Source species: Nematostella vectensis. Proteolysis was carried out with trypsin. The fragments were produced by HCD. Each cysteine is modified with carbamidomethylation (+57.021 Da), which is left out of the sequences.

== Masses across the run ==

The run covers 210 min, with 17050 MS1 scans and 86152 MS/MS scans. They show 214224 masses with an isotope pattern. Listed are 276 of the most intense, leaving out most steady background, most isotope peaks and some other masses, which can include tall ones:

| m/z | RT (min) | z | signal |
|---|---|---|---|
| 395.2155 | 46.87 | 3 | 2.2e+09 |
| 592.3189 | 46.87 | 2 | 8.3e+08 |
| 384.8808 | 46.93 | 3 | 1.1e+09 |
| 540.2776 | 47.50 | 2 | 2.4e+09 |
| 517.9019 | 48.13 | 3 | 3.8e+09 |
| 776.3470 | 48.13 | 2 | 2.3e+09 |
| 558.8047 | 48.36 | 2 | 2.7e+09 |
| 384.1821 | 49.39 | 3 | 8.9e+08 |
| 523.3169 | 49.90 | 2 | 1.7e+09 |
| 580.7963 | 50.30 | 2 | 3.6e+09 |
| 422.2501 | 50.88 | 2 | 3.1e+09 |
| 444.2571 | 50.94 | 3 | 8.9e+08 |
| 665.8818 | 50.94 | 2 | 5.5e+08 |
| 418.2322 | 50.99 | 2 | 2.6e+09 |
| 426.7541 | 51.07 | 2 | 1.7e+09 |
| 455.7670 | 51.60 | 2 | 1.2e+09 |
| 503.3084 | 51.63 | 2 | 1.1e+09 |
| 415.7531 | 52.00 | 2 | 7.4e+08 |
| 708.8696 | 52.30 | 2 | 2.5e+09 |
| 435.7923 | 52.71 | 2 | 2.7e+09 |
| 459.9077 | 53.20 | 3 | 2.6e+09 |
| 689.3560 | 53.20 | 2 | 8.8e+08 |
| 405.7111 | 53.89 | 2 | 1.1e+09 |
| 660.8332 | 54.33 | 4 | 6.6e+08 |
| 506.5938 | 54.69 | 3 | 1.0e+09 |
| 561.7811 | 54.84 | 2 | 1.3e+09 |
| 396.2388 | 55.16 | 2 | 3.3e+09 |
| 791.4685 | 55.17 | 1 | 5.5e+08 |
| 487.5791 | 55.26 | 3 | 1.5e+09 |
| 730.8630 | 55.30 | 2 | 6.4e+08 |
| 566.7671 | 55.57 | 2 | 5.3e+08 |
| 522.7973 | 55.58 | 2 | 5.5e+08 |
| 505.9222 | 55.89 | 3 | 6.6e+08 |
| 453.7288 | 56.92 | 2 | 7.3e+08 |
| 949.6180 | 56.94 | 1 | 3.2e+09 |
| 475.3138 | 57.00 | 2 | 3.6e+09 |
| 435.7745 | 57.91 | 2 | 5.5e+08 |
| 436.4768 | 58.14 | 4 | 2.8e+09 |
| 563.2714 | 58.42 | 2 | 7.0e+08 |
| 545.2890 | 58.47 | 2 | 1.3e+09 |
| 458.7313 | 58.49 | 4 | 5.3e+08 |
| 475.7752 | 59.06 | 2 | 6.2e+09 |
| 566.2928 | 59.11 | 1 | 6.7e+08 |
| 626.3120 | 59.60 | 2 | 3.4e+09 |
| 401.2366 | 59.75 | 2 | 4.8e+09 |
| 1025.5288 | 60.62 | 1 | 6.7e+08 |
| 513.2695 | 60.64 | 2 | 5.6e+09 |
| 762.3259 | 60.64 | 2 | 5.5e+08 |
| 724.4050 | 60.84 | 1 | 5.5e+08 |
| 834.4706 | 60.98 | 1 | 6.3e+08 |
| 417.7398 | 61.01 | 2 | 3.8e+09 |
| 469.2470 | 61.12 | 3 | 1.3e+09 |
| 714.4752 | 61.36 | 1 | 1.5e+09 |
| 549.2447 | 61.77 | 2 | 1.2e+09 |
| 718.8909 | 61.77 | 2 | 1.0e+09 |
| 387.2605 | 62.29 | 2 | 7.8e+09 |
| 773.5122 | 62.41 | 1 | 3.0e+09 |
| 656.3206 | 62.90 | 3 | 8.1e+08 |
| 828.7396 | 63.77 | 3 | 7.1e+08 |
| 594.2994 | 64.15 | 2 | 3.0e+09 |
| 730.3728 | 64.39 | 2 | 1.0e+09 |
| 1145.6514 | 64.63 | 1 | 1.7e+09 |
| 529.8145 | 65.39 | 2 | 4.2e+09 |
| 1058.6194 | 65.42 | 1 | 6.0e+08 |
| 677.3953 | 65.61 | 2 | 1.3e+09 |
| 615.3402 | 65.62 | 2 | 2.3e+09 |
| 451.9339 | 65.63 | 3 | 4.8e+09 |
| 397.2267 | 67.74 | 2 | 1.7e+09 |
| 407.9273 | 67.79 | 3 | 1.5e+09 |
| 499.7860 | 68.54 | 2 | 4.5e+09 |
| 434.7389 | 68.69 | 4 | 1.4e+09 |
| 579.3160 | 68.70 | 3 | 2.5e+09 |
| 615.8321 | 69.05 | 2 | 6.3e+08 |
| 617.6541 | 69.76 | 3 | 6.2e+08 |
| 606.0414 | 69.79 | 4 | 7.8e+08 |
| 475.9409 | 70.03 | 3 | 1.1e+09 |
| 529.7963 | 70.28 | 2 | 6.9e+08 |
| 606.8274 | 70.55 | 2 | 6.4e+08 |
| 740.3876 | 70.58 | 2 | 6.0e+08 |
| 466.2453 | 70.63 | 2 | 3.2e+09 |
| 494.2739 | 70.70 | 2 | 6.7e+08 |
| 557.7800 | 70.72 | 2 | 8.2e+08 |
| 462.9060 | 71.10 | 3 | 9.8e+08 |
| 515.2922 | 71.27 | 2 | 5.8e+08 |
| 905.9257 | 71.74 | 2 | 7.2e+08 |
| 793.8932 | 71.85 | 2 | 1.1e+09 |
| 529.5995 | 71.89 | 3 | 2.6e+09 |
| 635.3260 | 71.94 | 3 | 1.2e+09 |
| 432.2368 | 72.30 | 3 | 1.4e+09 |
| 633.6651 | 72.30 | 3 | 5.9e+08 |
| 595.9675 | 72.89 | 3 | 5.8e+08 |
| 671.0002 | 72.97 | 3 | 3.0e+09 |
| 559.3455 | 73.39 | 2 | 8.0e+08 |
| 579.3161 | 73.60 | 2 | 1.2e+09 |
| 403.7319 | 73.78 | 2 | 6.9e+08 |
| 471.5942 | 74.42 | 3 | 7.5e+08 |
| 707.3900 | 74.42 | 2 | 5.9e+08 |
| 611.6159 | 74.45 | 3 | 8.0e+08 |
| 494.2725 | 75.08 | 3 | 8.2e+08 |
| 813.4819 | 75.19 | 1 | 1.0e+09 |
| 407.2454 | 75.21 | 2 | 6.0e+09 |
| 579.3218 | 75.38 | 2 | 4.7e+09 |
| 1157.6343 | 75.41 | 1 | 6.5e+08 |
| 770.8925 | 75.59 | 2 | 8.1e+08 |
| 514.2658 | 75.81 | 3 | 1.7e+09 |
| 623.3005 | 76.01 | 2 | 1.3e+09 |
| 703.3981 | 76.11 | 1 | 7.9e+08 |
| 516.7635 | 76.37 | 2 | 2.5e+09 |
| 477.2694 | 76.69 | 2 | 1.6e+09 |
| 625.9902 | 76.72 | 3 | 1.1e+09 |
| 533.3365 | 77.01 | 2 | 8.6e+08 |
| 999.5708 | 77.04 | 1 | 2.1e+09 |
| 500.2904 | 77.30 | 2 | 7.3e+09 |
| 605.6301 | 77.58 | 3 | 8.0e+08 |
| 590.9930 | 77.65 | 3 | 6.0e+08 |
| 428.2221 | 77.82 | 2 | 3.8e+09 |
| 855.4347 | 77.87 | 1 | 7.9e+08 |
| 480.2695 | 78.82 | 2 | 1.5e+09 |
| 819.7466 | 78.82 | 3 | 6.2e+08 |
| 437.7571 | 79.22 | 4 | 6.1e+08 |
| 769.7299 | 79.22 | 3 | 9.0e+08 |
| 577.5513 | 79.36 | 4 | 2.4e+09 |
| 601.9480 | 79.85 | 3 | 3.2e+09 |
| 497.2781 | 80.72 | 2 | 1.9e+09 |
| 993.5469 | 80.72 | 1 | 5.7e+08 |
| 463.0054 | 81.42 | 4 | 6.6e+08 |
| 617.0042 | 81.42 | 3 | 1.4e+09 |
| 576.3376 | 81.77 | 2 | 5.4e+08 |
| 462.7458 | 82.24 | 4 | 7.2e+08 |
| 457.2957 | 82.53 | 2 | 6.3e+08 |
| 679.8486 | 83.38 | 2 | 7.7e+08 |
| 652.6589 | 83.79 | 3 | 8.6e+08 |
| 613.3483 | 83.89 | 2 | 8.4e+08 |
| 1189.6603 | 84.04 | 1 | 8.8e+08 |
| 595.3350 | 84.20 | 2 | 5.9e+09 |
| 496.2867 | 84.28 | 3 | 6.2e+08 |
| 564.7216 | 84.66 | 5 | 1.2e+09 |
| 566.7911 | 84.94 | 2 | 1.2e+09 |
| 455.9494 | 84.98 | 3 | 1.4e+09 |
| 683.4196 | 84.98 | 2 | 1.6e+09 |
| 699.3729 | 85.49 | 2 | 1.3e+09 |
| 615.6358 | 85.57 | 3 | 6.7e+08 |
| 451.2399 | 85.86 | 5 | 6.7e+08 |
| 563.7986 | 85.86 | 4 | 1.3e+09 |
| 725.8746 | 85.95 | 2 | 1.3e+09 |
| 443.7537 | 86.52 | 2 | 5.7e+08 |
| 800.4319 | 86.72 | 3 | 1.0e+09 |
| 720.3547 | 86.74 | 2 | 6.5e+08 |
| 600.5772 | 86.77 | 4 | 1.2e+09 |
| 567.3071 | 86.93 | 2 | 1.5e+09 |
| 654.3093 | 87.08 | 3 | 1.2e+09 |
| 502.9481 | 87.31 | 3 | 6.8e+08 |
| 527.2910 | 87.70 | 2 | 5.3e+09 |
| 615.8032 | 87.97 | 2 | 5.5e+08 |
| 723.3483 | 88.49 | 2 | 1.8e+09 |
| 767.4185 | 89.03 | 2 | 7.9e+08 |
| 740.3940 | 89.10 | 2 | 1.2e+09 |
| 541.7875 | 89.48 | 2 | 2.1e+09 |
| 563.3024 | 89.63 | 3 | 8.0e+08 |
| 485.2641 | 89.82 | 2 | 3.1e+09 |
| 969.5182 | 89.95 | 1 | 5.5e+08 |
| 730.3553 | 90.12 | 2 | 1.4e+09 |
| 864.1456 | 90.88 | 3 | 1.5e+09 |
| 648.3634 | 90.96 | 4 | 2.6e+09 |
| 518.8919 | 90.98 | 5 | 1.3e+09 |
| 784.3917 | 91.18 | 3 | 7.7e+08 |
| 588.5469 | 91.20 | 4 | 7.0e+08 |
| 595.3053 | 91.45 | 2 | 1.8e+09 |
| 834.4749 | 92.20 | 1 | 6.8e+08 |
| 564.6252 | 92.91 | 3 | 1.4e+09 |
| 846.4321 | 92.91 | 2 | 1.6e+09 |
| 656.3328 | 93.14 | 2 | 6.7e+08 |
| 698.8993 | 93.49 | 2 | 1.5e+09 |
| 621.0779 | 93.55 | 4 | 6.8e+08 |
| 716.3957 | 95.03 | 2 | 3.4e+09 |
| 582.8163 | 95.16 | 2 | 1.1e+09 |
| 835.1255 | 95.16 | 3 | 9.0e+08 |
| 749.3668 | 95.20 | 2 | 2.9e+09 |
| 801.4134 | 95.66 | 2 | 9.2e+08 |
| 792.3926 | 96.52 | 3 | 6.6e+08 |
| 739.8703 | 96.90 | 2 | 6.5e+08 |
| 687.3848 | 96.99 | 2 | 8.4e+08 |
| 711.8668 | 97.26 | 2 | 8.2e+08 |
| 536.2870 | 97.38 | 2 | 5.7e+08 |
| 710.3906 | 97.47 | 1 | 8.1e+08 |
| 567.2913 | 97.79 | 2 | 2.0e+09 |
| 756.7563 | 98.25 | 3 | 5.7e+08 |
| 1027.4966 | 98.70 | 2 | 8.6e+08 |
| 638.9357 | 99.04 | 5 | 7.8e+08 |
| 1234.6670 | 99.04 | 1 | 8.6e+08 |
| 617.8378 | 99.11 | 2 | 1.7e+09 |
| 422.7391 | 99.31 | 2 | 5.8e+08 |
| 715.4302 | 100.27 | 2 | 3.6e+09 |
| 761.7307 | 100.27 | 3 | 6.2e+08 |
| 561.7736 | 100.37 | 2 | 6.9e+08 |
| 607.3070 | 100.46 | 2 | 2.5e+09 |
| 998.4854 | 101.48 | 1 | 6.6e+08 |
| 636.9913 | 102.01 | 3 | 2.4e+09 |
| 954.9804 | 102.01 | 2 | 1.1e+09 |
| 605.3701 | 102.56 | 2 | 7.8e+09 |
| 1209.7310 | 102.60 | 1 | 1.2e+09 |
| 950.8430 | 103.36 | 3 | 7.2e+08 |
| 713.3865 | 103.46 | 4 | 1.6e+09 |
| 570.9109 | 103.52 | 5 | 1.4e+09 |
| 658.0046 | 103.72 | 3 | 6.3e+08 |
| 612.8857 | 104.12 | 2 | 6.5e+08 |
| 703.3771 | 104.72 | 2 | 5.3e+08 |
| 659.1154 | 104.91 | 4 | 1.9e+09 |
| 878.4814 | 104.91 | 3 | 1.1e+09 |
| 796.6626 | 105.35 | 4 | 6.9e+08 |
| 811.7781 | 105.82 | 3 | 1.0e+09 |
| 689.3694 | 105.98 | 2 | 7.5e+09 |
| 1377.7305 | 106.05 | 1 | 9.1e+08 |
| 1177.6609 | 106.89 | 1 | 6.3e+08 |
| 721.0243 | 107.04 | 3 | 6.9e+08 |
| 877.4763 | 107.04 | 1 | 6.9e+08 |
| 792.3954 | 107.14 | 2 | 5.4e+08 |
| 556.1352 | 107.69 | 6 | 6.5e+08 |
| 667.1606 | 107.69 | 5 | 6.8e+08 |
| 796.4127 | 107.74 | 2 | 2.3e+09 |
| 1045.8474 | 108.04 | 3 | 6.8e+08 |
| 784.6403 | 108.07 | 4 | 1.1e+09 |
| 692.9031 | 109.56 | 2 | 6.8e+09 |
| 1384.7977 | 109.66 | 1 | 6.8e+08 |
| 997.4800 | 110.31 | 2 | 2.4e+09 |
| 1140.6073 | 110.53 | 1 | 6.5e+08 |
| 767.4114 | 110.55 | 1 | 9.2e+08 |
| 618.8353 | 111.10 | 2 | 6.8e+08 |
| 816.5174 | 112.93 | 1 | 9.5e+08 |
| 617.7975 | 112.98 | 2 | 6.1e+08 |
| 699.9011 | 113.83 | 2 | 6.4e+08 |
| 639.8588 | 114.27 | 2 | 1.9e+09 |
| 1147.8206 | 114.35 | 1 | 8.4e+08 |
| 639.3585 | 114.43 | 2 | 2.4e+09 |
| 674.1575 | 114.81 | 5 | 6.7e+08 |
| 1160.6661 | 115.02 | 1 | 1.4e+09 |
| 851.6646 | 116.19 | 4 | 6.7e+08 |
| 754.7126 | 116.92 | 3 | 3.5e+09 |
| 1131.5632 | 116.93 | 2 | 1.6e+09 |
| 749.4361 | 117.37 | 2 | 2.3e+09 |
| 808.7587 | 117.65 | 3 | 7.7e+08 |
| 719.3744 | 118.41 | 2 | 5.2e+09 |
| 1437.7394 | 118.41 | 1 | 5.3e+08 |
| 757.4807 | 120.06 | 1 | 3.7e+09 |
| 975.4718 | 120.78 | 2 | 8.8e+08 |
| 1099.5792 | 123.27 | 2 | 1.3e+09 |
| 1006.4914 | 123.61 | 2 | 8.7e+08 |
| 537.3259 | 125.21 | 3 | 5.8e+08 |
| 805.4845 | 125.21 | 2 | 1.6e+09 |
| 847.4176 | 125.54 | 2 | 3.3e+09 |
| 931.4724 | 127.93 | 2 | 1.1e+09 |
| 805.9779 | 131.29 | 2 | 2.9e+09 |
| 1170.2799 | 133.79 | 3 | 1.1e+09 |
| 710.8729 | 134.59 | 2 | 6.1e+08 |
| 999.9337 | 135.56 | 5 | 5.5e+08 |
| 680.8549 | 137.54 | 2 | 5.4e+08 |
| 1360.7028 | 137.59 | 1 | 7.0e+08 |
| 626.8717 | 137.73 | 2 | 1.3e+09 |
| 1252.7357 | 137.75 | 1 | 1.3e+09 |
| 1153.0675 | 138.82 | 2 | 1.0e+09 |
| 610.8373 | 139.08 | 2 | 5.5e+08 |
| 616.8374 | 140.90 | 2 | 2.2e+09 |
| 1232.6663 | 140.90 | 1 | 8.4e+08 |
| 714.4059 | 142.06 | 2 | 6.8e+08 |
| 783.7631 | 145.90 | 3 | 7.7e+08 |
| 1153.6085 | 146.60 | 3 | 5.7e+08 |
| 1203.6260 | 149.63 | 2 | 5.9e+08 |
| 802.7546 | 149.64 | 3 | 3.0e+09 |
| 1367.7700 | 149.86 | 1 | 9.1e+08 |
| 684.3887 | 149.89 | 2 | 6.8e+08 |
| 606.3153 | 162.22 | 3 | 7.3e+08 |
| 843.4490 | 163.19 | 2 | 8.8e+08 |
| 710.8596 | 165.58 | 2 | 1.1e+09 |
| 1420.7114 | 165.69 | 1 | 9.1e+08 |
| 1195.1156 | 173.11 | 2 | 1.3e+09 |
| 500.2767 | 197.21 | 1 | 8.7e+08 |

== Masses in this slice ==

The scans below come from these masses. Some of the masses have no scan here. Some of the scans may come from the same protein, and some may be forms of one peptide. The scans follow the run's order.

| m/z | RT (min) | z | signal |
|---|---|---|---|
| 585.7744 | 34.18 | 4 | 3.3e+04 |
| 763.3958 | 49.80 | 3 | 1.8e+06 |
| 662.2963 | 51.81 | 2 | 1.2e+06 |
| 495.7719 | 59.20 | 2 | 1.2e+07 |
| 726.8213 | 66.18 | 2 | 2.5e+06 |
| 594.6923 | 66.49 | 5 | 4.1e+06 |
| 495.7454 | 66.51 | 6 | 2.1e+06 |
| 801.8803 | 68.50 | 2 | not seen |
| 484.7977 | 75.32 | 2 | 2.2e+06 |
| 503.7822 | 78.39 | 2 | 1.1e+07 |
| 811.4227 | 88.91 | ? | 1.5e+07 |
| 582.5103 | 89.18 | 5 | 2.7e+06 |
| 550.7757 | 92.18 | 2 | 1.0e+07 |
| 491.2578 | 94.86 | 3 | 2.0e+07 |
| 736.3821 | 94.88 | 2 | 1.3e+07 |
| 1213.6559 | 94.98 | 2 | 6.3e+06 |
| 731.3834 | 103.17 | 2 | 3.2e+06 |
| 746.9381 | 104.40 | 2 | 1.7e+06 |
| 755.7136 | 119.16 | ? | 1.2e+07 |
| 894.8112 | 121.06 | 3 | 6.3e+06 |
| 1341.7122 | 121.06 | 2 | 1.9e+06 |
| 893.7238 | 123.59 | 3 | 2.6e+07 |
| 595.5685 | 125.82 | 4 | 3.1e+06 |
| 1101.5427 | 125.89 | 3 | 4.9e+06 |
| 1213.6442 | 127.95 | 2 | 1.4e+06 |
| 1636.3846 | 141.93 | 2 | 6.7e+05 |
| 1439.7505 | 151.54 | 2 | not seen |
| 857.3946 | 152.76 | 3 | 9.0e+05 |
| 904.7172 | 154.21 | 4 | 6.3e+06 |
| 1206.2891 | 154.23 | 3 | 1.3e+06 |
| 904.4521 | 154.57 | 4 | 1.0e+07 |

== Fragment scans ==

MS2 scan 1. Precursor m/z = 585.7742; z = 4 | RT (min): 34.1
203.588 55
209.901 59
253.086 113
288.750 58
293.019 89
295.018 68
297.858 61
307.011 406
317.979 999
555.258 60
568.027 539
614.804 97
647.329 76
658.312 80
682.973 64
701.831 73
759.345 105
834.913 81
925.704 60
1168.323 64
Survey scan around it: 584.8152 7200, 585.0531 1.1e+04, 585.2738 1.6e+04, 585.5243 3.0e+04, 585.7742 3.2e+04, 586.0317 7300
Putative IDs:
- RVTDGERPESTSSDSSDQEKK isolated at M+2 80%
Fragment matches:
647.329 y5
658.312 b6
614.804 b11^2
701.831 b13^2
759.345 b14^2

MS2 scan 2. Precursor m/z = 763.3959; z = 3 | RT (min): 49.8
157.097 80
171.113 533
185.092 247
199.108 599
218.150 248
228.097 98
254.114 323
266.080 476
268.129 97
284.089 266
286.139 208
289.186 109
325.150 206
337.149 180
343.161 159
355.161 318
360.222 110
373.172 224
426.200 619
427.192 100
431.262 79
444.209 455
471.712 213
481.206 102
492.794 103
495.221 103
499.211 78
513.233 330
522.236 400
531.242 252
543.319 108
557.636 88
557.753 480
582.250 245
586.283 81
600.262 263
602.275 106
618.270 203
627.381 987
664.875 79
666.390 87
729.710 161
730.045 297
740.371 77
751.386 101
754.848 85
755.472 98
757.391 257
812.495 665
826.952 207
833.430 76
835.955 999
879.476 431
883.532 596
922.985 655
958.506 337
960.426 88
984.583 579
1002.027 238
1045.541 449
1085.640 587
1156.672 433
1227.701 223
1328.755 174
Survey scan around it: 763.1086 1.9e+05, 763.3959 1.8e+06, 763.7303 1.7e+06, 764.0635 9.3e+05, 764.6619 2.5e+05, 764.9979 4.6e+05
Putative IDs:
- TPSSASSPSSATAATTAGKPVAAAAK 99%
Fragment matches:
218.150 y2
289.186 y3
360.222 y4
431.262 y5
627.381 y7
755.472 y8
812.495 y9
883.532 y10
984.583 y11
492.794 y11^2
1085.640 y12
543.319 y12^2
1156.672 y13
1227.701 y14
1328.755 y15
664.875 y15^2
835.955 y19^2
879.476 y20^2
922.985 y21^2
958.506 y22^2
1002.027 y23^2
1045.541 y24^2
729.710 y25^3
199.108 b2
286.139 b3
373.172 b4
444.209 b5
531.242 b6
618.270 b7
960.426 b11
826.952 y19-H2O^2
268.129 b3-H2O
355.161 b4-H2O
426.200 b5-H2O
513.233 b6-H2O
600.262 b7-H2O
171.113 a2
757.391 precursor-H2O^3
157.097 internal-PS-CO
185.092 internal-PS
343.161 internal-PSSA
730.045 y25^3 13C

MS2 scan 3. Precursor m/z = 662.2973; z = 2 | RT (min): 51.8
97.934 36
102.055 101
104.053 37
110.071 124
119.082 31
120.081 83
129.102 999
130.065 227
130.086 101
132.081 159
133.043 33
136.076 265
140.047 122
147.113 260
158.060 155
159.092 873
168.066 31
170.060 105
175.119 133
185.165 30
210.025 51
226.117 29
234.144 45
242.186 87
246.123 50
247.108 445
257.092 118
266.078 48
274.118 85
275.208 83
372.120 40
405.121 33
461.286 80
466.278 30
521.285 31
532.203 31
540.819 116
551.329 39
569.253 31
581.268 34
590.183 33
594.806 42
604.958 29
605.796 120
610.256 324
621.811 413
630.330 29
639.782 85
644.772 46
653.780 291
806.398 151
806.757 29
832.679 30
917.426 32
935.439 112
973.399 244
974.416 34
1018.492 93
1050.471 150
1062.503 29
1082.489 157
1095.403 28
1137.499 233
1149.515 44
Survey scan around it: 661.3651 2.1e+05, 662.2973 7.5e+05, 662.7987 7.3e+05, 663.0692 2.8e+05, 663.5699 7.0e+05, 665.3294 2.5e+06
Putative IDs:
- WSDESEEWKK 99%
Fragment matches:
147.113 y1
275.208 y2
461.286 y3
806.398 y6
935.439 y7
1050.471 y8
1137.499 y9
569.253 y9^2
274.118 b2
129.102 y1-H2O
130.086 y1-NH3
917.426 y7-H2O
246.123 a2
653.780 precursor-NH3^2
532.203 internal-SEEW
102.055 E immonium
159.092 W immonium

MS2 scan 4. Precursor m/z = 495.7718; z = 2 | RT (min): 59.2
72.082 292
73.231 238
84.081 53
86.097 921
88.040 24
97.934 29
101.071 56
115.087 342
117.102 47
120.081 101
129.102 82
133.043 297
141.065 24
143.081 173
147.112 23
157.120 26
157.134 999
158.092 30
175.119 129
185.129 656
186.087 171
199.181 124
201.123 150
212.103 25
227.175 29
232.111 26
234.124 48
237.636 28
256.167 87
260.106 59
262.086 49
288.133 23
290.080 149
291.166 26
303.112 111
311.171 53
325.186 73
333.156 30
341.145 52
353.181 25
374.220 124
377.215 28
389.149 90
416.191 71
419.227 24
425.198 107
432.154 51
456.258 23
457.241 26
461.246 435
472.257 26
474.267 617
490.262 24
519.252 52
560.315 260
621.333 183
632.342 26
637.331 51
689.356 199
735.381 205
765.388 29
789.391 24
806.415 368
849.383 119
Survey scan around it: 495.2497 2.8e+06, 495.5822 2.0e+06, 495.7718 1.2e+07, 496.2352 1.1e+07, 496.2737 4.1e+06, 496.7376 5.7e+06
Putative IDs:
- ALANFPTTR 99%
Fragment matches:
175.119 y1
377.215 y3
474.267 y4
237.636 y4^2
621.333 y5
311.171 y5^2
735.381 y6
806.415 y7
185.129 b2
256.167 b3
158.092 y1-NH3
456.258 y4-H2O
457.241 y4-NH3
789.391 y7-NH3
353.181 b4-NH3
157.134 a2
186.087 internal-AN
333.156 internal-ANF
86.097 L/I immonium
120.081 F immonium

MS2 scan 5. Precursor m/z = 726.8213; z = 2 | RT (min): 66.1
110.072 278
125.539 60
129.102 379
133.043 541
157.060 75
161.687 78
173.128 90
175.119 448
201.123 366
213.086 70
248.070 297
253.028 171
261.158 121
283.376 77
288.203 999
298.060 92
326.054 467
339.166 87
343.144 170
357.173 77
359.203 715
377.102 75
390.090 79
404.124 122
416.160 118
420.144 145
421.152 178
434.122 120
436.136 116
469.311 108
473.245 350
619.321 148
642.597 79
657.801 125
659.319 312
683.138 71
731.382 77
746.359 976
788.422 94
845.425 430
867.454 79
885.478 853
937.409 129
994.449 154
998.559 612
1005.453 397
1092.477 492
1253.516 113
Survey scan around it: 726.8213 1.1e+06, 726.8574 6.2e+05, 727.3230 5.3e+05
Putative IDs:
- LSCSCVSWNPSR 99%
Fragment matches:
175.119 y1
359.203 y3
473.245 y4
659.319 y5
746.359 y6
845.425 y7
1005.453 y8
1092.477 y9
201.123 b2
343.144 b3-H2O
173.128 a2
133.043 C(cam) immonium

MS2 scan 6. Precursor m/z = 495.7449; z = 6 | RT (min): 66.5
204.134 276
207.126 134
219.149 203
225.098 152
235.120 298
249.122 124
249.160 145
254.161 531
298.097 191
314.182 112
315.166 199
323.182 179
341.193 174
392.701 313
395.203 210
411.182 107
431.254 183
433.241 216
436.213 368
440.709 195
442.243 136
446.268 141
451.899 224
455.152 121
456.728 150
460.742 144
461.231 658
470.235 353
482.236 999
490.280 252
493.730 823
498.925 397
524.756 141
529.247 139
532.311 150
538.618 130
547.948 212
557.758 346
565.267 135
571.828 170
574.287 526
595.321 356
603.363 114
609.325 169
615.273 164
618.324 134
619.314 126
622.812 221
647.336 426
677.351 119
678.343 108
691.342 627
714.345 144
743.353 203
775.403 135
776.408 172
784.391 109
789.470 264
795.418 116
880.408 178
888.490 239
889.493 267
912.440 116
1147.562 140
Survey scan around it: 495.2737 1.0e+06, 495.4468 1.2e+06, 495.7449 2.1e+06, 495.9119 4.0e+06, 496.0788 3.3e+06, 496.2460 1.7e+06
Putative IDs:
- RPSEICHPAVPHLFVDGADSHDVTQGK 99%
Fragment matches:
204.134 y2
433.241 y4
532.311 y5
647.336 y6
784.391 y7
392.701 y7^2
436.213 y8^2
493.730 y9^2
529.247 y10^2
557.758 y11^2
615.273 y12^2
254.161 b2
341.193 b3
470.235 b4
743.353 b6
880.408 b7
440.709 b7^2
524.756 b9^2
1147.562 b10
574.287 b10^2
622.812 b11^2
691.342 b12^2
461.231 b12^3
498.925 b13^3
547.948 b14^3
619.314 b16^3
314.182 y3-H2O
315.166 y3-NH3
323.182 b3-H2O
442.243 a4
207.126 internal-HP-CO
225.098 internal-SH
235.120 internal-HP
298.097 internal-CH
411.182 internal-ICH
455.152 internal-DSHD

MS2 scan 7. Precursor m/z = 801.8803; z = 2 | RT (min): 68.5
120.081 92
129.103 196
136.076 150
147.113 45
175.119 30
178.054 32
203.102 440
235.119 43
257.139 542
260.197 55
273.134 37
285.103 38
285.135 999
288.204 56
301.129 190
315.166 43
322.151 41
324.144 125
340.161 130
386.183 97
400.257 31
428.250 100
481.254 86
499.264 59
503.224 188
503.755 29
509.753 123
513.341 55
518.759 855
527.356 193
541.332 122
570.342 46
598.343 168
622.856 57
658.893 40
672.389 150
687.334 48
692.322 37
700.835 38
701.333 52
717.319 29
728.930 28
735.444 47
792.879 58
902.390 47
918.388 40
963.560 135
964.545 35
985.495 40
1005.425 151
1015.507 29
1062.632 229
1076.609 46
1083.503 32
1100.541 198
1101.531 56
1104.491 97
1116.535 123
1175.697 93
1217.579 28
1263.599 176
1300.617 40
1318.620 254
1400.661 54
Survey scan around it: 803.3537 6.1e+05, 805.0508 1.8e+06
Putative IDs:
- HFTLVSSNVDYHPS 99%
Fragment matches:
203.102 y2
340.161 y3
503.224 y4
717.319 y6
918.388 y8
1005.425 y9
1104.491 y10
1217.579 y11
1318.620 y12
285.135 b2
386.183 b3
499.264 b4
598.343 b5
985.495 b9
1100.541 b10
1263.599 b11
1400.661 b12
700.835 b12^2
322.151 y3-H2O
1300.617 y12-H2O
481.254 b4-H2O
1083.503 b10-NH3
692.322 b12-NH3^2
257.139 a2
570.342 a5
792.879 precursor-H2O^2
235.119 internal-HP
273.134 internal-YH-CO
301.129 internal-YH
120.081 F immonium
136.076 Y immonium
701.333 b12^2 13C

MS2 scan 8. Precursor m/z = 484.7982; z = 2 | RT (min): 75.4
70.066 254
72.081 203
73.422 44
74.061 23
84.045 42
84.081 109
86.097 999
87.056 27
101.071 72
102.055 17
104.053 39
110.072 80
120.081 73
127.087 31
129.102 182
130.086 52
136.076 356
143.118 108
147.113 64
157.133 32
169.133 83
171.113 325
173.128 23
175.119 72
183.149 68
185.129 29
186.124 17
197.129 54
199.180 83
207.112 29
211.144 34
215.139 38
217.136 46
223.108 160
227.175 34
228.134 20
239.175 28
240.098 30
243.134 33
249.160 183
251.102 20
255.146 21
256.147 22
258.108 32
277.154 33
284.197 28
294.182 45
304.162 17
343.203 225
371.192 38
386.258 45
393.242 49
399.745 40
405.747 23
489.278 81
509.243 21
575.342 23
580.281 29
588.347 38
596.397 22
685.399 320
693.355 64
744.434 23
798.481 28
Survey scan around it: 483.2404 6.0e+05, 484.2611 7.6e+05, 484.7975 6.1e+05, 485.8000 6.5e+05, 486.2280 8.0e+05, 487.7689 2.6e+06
Putative IDs:
- VALPVNLSR 99%
Fragment matches:
175.119 y1
489.278 y4
588.347 y5
685.399 y6
343.203 y6^2
798.481 y7
399.745 y7^2
171.113 b2
284.197 b3
143.118 a2
157.133 internal-AL-CO
169.133 internal-PV-CO
183.149 internal-LP-CO
185.129 internal-AL
197.129 internal-PV
211.144 internal-LP
228.134 internal-NL
70.066 P immonium
72.081 V immonium
86.097 L/I immonium
87.056 N immonium

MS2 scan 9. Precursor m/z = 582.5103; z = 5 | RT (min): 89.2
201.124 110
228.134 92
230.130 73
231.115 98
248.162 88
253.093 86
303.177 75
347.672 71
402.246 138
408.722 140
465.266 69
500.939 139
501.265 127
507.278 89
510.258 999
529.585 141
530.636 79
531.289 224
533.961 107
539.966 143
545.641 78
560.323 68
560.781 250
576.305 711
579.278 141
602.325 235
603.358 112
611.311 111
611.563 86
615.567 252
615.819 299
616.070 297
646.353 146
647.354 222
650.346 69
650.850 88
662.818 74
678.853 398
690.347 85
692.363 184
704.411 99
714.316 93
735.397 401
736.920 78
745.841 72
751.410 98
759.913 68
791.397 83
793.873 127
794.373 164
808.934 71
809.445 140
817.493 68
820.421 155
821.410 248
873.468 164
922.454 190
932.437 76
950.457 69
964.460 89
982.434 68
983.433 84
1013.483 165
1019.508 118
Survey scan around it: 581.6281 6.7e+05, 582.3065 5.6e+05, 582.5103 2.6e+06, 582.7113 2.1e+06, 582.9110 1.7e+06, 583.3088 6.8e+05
Putative IDs: no peptide assigned

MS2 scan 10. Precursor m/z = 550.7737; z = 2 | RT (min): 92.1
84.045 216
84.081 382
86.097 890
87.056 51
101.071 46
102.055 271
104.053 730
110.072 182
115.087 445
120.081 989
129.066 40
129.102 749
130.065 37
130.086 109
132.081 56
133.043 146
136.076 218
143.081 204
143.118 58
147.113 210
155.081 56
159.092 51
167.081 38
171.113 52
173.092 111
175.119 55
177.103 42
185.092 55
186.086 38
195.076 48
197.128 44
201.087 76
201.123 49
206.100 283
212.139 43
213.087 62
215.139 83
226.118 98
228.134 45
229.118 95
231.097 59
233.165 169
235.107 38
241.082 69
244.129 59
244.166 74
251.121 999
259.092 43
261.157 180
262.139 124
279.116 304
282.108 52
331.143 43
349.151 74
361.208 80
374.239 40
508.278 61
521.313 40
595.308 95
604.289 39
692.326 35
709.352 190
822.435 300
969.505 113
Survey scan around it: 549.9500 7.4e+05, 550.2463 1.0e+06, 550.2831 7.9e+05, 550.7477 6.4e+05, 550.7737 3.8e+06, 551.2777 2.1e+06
Putative IDs:
- MFLNSFVDK 99%
Fragment matches:
147.113 y1
262.139 y2
361.208 y3
508.278 y4
595.308 y5
709.352 y6
822.435 y7
969.505 y8
279.116 b2
129.102 y1-H2O
130.086 y1-NH3
244.129 y2-H2O
692.326 y6-NH3
251.121 a2
228.134 internal-LN
235.107 internal-SF
349.151 internal-NSF
84.081 K-NH3 immonium
86.097 L/I immonium
87.056 N immonium
104.053 M immonium
120.081 F immonium

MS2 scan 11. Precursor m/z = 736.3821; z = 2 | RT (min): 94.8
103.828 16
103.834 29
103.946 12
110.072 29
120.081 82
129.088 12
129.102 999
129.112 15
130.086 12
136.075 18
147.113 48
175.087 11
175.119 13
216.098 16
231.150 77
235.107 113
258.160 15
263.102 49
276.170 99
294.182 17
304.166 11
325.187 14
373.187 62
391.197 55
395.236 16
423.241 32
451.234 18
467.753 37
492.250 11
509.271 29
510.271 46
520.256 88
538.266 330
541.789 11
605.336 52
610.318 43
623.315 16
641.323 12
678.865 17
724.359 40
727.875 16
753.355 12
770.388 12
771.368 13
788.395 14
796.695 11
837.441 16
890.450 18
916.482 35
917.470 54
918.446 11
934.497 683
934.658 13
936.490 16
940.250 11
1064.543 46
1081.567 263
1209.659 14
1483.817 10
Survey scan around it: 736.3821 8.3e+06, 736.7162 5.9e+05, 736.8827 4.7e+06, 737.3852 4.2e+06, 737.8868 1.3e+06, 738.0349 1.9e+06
Putative IDs:
- DFKFPLNTNTFK 99%
Fragment matches:
147.113 y1
294.182 y2
509.271 y4
610.318 y5
724.359 y6
837.441 y7
934.497 y8
467.753 y8^2
1081.567 y9
1209.659 y10
605.336 y10^2
678.865 y11^2
263.102 b2
391.197 b3
538.266 b4
129.102 y1-H2O
130.086 y1-NH3
276.170 y2-H2O
492.250 y4-NH3
916.482 y8-H2O
917.470 y8-NH3
1064.543 y9-NH3
373.187 b3-H2O
520.256 b4-H2O
235.107 a2
510.271 a4
727.875 precursor-NH3^2
216.098 internal-NT
325.187 internal-PLN
423.241 internal-FKF
641.323 internal-PLNTNT
120.081 F immonium

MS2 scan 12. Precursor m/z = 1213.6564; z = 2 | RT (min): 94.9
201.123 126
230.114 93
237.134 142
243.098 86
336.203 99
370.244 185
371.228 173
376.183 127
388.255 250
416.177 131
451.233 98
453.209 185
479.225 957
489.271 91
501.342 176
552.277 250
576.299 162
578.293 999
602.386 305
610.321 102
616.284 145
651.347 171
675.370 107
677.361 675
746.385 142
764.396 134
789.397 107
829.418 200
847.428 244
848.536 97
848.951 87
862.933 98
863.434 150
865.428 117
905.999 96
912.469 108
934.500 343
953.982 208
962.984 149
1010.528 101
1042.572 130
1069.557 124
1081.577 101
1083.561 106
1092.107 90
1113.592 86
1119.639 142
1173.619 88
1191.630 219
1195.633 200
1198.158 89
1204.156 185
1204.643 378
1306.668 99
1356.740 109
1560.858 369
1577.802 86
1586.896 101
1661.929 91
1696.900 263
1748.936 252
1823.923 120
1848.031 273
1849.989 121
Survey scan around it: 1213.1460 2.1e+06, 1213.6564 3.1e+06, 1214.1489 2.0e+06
Putative IDs:
- TVTQADLPKDFKFPLNTNTFK isolated at M+1 55%
Fragment matches:
610.321 y5
934.500 y8
1081.577 y9
1356.740 y11
1696.900 y14
848.951 y14^2
201.123 b2
616.284 b6
1069.557 b10
746.385 b13^2
1191.630 y10-H2O
1204.156 precursor-H2O^2
1204.643 precursor-NH3^2

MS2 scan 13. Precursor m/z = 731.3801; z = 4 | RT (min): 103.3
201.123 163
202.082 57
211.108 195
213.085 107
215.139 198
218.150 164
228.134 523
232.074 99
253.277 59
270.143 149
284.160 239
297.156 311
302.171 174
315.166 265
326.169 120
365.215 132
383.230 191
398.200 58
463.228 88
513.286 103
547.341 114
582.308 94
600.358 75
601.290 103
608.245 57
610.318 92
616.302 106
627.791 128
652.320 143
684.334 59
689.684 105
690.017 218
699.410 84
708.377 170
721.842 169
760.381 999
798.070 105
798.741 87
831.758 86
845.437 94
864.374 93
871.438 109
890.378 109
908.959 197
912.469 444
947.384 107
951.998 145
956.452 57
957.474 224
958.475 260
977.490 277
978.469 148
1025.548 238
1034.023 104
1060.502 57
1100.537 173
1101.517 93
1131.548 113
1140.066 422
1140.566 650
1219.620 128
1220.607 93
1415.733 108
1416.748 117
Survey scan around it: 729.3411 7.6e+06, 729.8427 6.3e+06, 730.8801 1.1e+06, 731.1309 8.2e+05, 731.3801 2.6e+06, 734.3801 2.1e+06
Putative IDs:
- LNSLTIPDIHGDAGTPVGHISYDLTSVK isolated at M+2 90%
Fragment matches:
547.341 y5
912.469 y8
1025.548 y9
513.286 y9^2
1219.620 y11
610.318 y11^2
1415.733 y13
708.377 y13^2
908.959 y18^2
977.490 y19^2
1034.023 y20^2
689.684 y20^3
1140.066 y22^2
760.381 y22^3
798.070 y23^3
831.758 y24^3
228.134 b2
315.166 b3
1131.548 y22-NH3^2
211.108 b2-NH3
297.156 b3-H2O
871.438 b18-NH3^2
201.123 internal-SL
202.082 internal-NS
213.085 internal-PD
215.139 internal-LT
284.160 internal-SLT-H2O
302.171 internal-SLT
326.169 internal-IPD
463.228 internal-PDIH
690.017 y20^3 13C
1140.566 y22^2 13C
1416.748 y13 13C

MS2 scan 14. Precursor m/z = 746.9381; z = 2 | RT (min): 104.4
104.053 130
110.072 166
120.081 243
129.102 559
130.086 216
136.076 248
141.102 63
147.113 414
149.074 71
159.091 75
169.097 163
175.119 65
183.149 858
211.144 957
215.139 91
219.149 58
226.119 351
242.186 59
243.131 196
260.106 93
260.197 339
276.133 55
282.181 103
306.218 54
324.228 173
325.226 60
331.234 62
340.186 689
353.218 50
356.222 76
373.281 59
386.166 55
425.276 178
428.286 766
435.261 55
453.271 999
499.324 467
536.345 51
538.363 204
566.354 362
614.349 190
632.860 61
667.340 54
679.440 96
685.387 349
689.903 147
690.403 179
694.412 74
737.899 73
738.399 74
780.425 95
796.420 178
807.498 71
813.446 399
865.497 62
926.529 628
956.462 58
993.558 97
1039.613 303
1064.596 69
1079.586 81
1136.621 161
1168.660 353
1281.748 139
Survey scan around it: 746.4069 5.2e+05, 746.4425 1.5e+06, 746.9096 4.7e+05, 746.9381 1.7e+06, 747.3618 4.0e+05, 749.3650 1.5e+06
Putative IDs: unassigned

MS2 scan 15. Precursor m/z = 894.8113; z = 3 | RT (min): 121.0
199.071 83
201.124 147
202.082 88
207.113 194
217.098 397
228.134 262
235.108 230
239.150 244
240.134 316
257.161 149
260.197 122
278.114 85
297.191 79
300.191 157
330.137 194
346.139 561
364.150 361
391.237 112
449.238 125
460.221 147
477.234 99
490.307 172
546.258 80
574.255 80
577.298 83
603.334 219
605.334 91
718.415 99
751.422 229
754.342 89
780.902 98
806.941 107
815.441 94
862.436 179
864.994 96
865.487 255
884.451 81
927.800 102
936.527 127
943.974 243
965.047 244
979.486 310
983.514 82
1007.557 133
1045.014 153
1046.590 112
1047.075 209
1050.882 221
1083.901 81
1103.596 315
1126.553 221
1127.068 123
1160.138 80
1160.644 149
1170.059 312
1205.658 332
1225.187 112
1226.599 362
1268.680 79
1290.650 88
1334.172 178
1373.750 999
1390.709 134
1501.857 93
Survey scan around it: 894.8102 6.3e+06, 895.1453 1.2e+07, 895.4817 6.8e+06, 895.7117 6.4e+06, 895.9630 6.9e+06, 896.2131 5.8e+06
Putative IDs:
- FSEINYSLVQKPAPTAAFLDVMIK 99%
Fragment matches:
260.197 y2
391.237 y3
490.307 y4
605.334 y5
718.415 y6
865.487 y7
936.527 y8
1007.557 y9
1205.658 y11
603.334 y11^2
1373.750 y13
1501.857 y14
751.422 y14^2
864.994 y16^2
965.047 y18^2
1046.590 y19^2
1103.596 y20^2
1160.138 y21^2
235.108 b2
364.150 b3
477.234 b4
754.342 b6
806.941 y15-NH3^2
217.098 b2-H2O
346.139 b3-H2O
574.255 b5-NH3
207.113 a2
449.238 a4
201.124 internal-SL
228.134 internal-IN
257.161 internal-QK
278.114 internal-NY
297.191 internal-KPA
300.191 internal-SLV
1160.644 y21^2 13C

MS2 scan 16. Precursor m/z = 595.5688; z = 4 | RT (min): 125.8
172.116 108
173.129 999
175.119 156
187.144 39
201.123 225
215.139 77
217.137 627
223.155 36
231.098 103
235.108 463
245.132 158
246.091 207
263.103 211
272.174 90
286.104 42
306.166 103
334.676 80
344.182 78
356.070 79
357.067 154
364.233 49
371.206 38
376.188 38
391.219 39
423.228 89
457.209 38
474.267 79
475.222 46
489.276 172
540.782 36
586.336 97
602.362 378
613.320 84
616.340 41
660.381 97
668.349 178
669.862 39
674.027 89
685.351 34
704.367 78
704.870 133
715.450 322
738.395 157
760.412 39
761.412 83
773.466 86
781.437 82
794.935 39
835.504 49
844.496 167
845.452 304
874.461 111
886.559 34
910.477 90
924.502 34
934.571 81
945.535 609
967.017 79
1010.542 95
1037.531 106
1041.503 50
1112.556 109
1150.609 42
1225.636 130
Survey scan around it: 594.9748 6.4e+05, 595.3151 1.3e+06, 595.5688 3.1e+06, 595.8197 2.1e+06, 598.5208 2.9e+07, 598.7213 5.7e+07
Putative IDs:
- SLGTSSGSLIHIIAMELGHDIAR isolated at M+1 99%
Fragment matches:
175.119 y1
474.267 y4
306.166 y5^2
668.349 y6
334.676 y6^2
781.437 y7
391.219 y7^2
910.477 y8
1041.503 y9
1112.556 y10
1225.636 y11
613.320 y11^2
669.862 y12^2
738.395 y13^2
794.935 y14^2
967.017 y18^2
1010.542 y19^2
674.027 y19^3
201.123 b2
173.129 a2
364.233 internal-LIH

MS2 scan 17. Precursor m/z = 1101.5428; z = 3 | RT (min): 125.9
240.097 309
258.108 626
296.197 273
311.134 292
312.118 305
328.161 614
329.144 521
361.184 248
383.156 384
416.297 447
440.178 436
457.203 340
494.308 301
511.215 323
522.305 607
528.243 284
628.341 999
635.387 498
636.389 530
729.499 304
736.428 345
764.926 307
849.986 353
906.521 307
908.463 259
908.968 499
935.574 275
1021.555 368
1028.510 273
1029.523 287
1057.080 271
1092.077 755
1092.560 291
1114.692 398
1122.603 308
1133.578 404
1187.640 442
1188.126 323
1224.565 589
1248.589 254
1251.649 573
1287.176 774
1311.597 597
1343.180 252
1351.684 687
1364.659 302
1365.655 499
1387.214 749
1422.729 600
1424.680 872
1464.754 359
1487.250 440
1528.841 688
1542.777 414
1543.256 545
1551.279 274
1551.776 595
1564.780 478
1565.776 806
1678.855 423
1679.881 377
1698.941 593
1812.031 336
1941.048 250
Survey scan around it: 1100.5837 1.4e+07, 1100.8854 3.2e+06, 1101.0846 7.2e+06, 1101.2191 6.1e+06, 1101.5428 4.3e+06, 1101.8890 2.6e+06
Putative IDs:
- AQQEAAEAEEMATELGLGNNEGSLQSLILKR isolated at M+2 85%
Fragment matches:
416.297 y3
729.499 y6
1114.692 y10
736.428 y13^2
1528.841 y14
764.926 y14^2
1698.941 y16
849.986 y16^2
1812.031 y17
906.521 y17^2
1941.048 y18
1021.555 y19^2
1057.080 y20^2
1122.603 y21^2
1251.649 y23^2
1287.176 y24^2
1351.684 y25^2
1387.214 y26^2
1422.729 y27^2
1487.250 y28^2
1551.279 y29^2
328.161 b3
457.203 b4
528.243 b5
1343.180 y25-NH3^2
1542.777 y29-NH3^2
311.134 b3-NH3
440.178 b4-NH3
511.215 b5-NH3
240.097 internal-QE-H2O
258.108 internal-QE
329.144 internal-QEA
1551.776 y29^2 13C

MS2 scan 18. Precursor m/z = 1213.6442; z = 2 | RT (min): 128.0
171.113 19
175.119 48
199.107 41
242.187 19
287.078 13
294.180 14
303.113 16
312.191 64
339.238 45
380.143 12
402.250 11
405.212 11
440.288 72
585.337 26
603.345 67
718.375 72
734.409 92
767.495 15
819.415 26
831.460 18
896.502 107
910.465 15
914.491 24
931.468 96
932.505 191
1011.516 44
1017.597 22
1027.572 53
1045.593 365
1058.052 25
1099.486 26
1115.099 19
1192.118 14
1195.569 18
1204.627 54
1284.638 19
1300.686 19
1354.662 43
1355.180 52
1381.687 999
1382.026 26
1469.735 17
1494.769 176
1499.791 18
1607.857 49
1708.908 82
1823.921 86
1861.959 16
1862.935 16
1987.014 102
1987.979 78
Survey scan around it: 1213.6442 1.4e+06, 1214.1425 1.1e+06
Putative IDs:
- TPIKYDTLIPSWDAGALFYVR 99%
Fragment matches:
175.119 y1
896.502 y8
1011.516 y9
1284.638 y11
1381.687 y12
1494.769 y13
1607.857 y14
1708.908 y15
1823.921 y16
1987.014 y17
1058.052 y18^2
199.107 b2
312.191 b3
440.288 b4
603.345 b5
718.375 b6
819.415 b7
932.505 b8
1045.593 b9
294.180 b3-H2O
585.337 b5-H2O
914.491 b8-H2O
1027.572 b9-H2O
171.113 a2
1017.597 a9
1204.627 precursor-H2O^2
242.187 internal-IK
339.238 internal-PIK
380.143 internal-YDT

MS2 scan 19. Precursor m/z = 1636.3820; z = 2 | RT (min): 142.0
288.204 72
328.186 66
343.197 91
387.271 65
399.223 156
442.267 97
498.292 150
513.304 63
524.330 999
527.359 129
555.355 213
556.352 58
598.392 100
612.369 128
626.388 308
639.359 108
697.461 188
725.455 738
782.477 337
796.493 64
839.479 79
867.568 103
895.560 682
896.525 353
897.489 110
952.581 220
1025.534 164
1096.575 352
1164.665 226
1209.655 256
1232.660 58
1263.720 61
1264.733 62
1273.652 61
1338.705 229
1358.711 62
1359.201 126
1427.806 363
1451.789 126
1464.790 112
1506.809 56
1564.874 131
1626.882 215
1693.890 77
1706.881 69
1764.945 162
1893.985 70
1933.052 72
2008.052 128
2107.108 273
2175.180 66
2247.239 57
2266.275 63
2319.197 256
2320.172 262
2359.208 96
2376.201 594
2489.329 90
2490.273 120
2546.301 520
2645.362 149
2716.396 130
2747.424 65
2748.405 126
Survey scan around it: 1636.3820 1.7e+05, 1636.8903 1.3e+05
Putative IDs:
- KVDVIAVGIGQDVNEAELLEIAEGGLDHVIR 40%
Fragment matches:
288.204 y2
387.271 y3
524.330 y4
639.359 y5
1096.575 y20^2
2320.172 y21
2490.273 y23
1359.201 y26^2
343.197 b3
442.267 b4
555.355 b5
626.388 b6
725.455 b7
782.477 b8
895.560 b9
952.581 b10
2748.405 b27
2359.208 y22-H2O
527.359 a5
598.392 a6
697.461 a7
867.568 a9
328.186 internal-DVI
399.223 internal-DVIA

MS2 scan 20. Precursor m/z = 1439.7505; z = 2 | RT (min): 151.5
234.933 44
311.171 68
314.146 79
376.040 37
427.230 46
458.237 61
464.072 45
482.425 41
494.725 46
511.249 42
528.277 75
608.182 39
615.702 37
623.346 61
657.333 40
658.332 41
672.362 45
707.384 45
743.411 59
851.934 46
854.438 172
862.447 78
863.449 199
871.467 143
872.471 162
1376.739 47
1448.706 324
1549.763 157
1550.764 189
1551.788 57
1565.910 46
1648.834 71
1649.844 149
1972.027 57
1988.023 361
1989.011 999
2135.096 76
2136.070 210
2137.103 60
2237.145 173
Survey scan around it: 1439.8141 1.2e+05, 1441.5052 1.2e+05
Putative IDs:
- TIAQNLTFPEIVTPFNIDSMQELVR isolated at M+2 90%
Fragment matches:
862.447 y7
1448.706 y12
1549.763 y13
1648.834 y14
1988.023 y17
2135.096 y18
528.277 b5
872.471 y15-H2O^2
511.249 b5-NH3
623.346 b6-H2O
871.467 b8-H2O
314.146 internal-AQN
427.230 internal-IAQN
863.449 y7 13C
1550.764 y13 13C
1649.844 y14 13C
1989.011 y17 13C

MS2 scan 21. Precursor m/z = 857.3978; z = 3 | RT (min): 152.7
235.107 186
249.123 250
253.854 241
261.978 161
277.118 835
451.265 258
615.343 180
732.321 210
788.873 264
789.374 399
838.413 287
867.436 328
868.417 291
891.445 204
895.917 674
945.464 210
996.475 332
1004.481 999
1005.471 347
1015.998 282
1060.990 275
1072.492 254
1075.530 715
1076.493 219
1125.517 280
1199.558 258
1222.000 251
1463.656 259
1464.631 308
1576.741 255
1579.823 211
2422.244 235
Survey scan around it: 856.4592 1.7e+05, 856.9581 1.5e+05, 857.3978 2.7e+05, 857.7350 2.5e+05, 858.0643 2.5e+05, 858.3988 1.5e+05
Putative IDs:
- SSFEETVDVLMDAAAHAETDYLR 90%
Fragment matches:
451.265 y3
867.436 y7
1004.481 y8
1075.530 y9
1463.656 y13
732.321 y13^2
1576.741 y14
788.873 y14^2
838.413 y15^2
895.917 y16^2
945.464 y17^2
1199.558 y11-H2O
235.107 internal-SF
249.123 internal-FE-CO
277.118 internal-FE
789.374 y14^2 13C

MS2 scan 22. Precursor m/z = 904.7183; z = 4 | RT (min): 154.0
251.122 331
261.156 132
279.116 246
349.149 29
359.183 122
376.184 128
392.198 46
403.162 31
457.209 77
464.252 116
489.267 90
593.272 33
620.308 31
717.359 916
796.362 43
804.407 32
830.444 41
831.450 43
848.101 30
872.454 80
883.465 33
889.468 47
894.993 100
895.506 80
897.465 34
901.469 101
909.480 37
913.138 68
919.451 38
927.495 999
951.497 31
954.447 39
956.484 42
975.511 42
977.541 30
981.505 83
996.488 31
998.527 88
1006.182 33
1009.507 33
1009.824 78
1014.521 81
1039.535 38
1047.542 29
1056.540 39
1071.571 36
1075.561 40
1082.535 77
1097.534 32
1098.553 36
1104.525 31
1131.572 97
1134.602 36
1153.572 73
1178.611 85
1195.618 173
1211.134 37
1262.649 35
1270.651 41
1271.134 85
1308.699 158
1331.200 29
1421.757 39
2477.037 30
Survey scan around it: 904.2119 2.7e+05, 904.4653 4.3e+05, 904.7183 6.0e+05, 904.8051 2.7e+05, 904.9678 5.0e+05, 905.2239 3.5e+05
Putative IDs:
- MFLNSFVDKLIINELNKYGDQGFPLPMIDGGK isolated at M+2 45%
- MFLNSFVDKLIINELN(deam)KYGDQGFPLPMIDGGK isolated at M+1 40%
- MFLNSFVDKLIIN(deam)ELNKYGDQGFPLPMIDGGK isolated at M+1 10%
Either deamidation, or the instrument picked a heavier isotope.
Fragment matches (best match):
261.156 y3
376.184 y4
489.267 y5
620.308 y6
717.359 y7
359.183 y7^2
830.444 y8
927.495 y9
464.252 y9^2
1153.572 y21^2
279.116 b2
392.198 b3
593.272 b5
954.447 b8
1082.535 b9
1195.618 b10
1308.699 b11
1270.651 b22^2
909.480 y9-H2O
251.122 a2
349.149 internal-NSF
457.209 internal-PMID
831.450 y8 13C

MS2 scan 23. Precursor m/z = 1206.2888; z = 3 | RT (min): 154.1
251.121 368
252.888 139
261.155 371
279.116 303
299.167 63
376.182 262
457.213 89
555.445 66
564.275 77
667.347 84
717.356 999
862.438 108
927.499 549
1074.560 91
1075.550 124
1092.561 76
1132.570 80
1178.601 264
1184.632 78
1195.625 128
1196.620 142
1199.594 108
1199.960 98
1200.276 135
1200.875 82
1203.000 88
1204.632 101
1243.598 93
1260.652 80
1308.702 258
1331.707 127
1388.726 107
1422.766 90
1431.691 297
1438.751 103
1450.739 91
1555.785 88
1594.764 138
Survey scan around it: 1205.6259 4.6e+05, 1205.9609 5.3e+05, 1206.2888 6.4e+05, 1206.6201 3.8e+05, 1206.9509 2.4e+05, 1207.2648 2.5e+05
Putative IDs:
- MFLNSFVDKLIINELNKYGDQGFPLPMIDGGK isolated at M+3 45%
- MFLNSFVDKLIIN(deam)ELNKYGDQGFPLPMIDGGK isolated at M+2 20%
- MFLNSFVDKLIINELN(deam)KYGDQGFPLPMIDGGK isolated at M+2 20%
Either deamidation, or the instrument picked a heavier isotope.
Fragment matches (best match):
261.155 y3
376.182 y4
717.356 y7
927.499 y9
1074.560 y10
1431.691 y14
1594.764 y15
279.116 b2
1195.625 b10
1308.702 b11
1178.601 b10-NH3
251.121 a2
1199.594 precursor-NH3^3
457.213 internal-PMID
667.347 internal-PLPMID
1196.620 b10 13C

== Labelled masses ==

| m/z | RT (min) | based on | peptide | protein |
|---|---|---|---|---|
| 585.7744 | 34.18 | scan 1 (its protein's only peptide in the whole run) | RVTDGERPESTSSDSSDQEKK isolated at M+2 (uncertain) | Cilia- and flagella-associated protein 36 (A7SHQ3), if the peptide is right (rests on one peptide) |
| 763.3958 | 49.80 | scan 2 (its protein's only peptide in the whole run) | TPSSASSPSSATAATTAGKPVAAAAK | Cilia- and flagella-associated protein 36 (A7SHQ3) (rests on one peptide) |
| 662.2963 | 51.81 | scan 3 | WSDESEEWKK | Calpain-6 (A7SN59) |
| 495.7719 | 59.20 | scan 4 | ALANFPTTR | Bactericidal permeability-increasing protein (A7SGM5) |
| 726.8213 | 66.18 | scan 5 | LSCSCVSWNPSR | SEH1L (A7SWT9) |
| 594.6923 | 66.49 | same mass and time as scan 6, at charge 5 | RPSEICHPAVPHLFVDGADSHDVTQGK | Calpain-6 (A7SN59) |
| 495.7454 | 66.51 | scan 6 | RPSEICHPAVPHLFVDGADSHDVTQGK | Calpain-6 (A7SN59) |
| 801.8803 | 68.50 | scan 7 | HFTLVSSNVDYHPS | Bactericidal permeability-increasing protein (A7SGM5) |
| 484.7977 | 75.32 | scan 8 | VALPVNLSR | DNA-directed RNA polymerase subunit (A7S8F9) |
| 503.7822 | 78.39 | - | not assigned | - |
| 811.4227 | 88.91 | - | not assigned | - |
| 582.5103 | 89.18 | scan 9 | not assigned | - |
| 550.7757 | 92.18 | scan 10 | MFLNSFVDK | Bactericidal permeability-increasing protein (A7SGM5) |
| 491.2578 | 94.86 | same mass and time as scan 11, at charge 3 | DFKFPLNTNTFK | Bactericidal permeability-increasing protein (A7SGM5) |
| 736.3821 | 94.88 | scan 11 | DFKFPLNTNTFK | Bactericidal permeability-increasing protein (A7SGM5) |
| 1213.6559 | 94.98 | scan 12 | TVTQADLPKDFKFPLNTNTFK isolated at M+1 (uncertain) | Bactericidal permeability-increasing protein (A7SGM5), if the peptide is right |
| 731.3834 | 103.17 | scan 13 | LNSLTIPDIHGDAGTPVGHISYDLTSVK isolated at M+2 | Bactericidal permeability-increasing protein (A7SGM5) |
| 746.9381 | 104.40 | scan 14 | not assigned | - |
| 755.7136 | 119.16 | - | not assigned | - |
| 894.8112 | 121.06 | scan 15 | FSEINYSLVQKPAPTAAFLDVMIK | Bactericidal permeability-increasing protein (A7SGM5) |
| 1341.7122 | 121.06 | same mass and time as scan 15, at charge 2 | FSEINYSLVQKPAPTAAFLDVMIK | Bactericidal permeability-increasing protein (A7SGM5) |
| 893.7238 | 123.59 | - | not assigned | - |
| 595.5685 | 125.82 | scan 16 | SLGTSSGSLIHIIAMELGHDIAR isolated at M+1 | DNA-directed RNA polymerase subunit (A7S8F9) |
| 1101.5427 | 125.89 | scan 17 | AQQEAAEAEEMATELGLGNNEGSLQSLILKR isolated at M+2 | J domain-containing protein (A7S1H0) |
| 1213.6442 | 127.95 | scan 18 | TPIKYDTLIPSWDAGALFYVR | Calpain-6 (A7SN59) |
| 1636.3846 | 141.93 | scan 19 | KVDVIAVGIGQDVNEAELLEIAEGGLDHVIR (only a guess) | - |
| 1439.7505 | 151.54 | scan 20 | TIAQNLTFPEIVTPFNIDSMQELVR isolated at M+2 | DNA-directed RNA polymerase subunit (A7S8F9) |
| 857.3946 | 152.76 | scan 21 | SSFEETVDVLMDAAAHAETDYLR | DNA-directed RNA polymerase subunit (A7S8F9) |
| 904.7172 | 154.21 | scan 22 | MFLNSFVDKLIINELNKYGDQGFPLPMIDGGK isolated at M+2 (uncertain) | Bactericidal permeability-increasing protein (A7SGM5) |
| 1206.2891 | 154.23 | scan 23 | MFLNSFVDKLIINELNKYGDQGFPLPMIDGGK isolated at M+3 (uncertain) | Bactericidal permeability-increasing protein (A7SGM5) |
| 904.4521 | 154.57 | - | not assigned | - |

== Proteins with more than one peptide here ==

- Scans 3, 6 and 18: 3 peptides of Calpain-6 (NEMVEDRAFT_v1g191580, A7SN59). These scans cover residues 53-79, 297-306 and 555-575 of its 645 residues.
- Scans 4, 7, 10, 11, 13, 15, 22 and 23: 7 peptides of Bactericidal permeability-increasing protein (NEMVEDRAFT_v1g170435, A7SGM5). These scans cover residues 48-75, 208-216, 221-244, 307-318, 424-455 and 466-479 of its 500 residues. Scan 12 may belong here too.
- Scans 8, 16, 20 and 21: 4 peptides of DNA-directed RNA polymerase subunit (NEMVEDRAFT_v1g229643, A7S8F9). These scans cover residues 388-412, 640-662, 973-981 and 1425-1447 of its 1929 residues.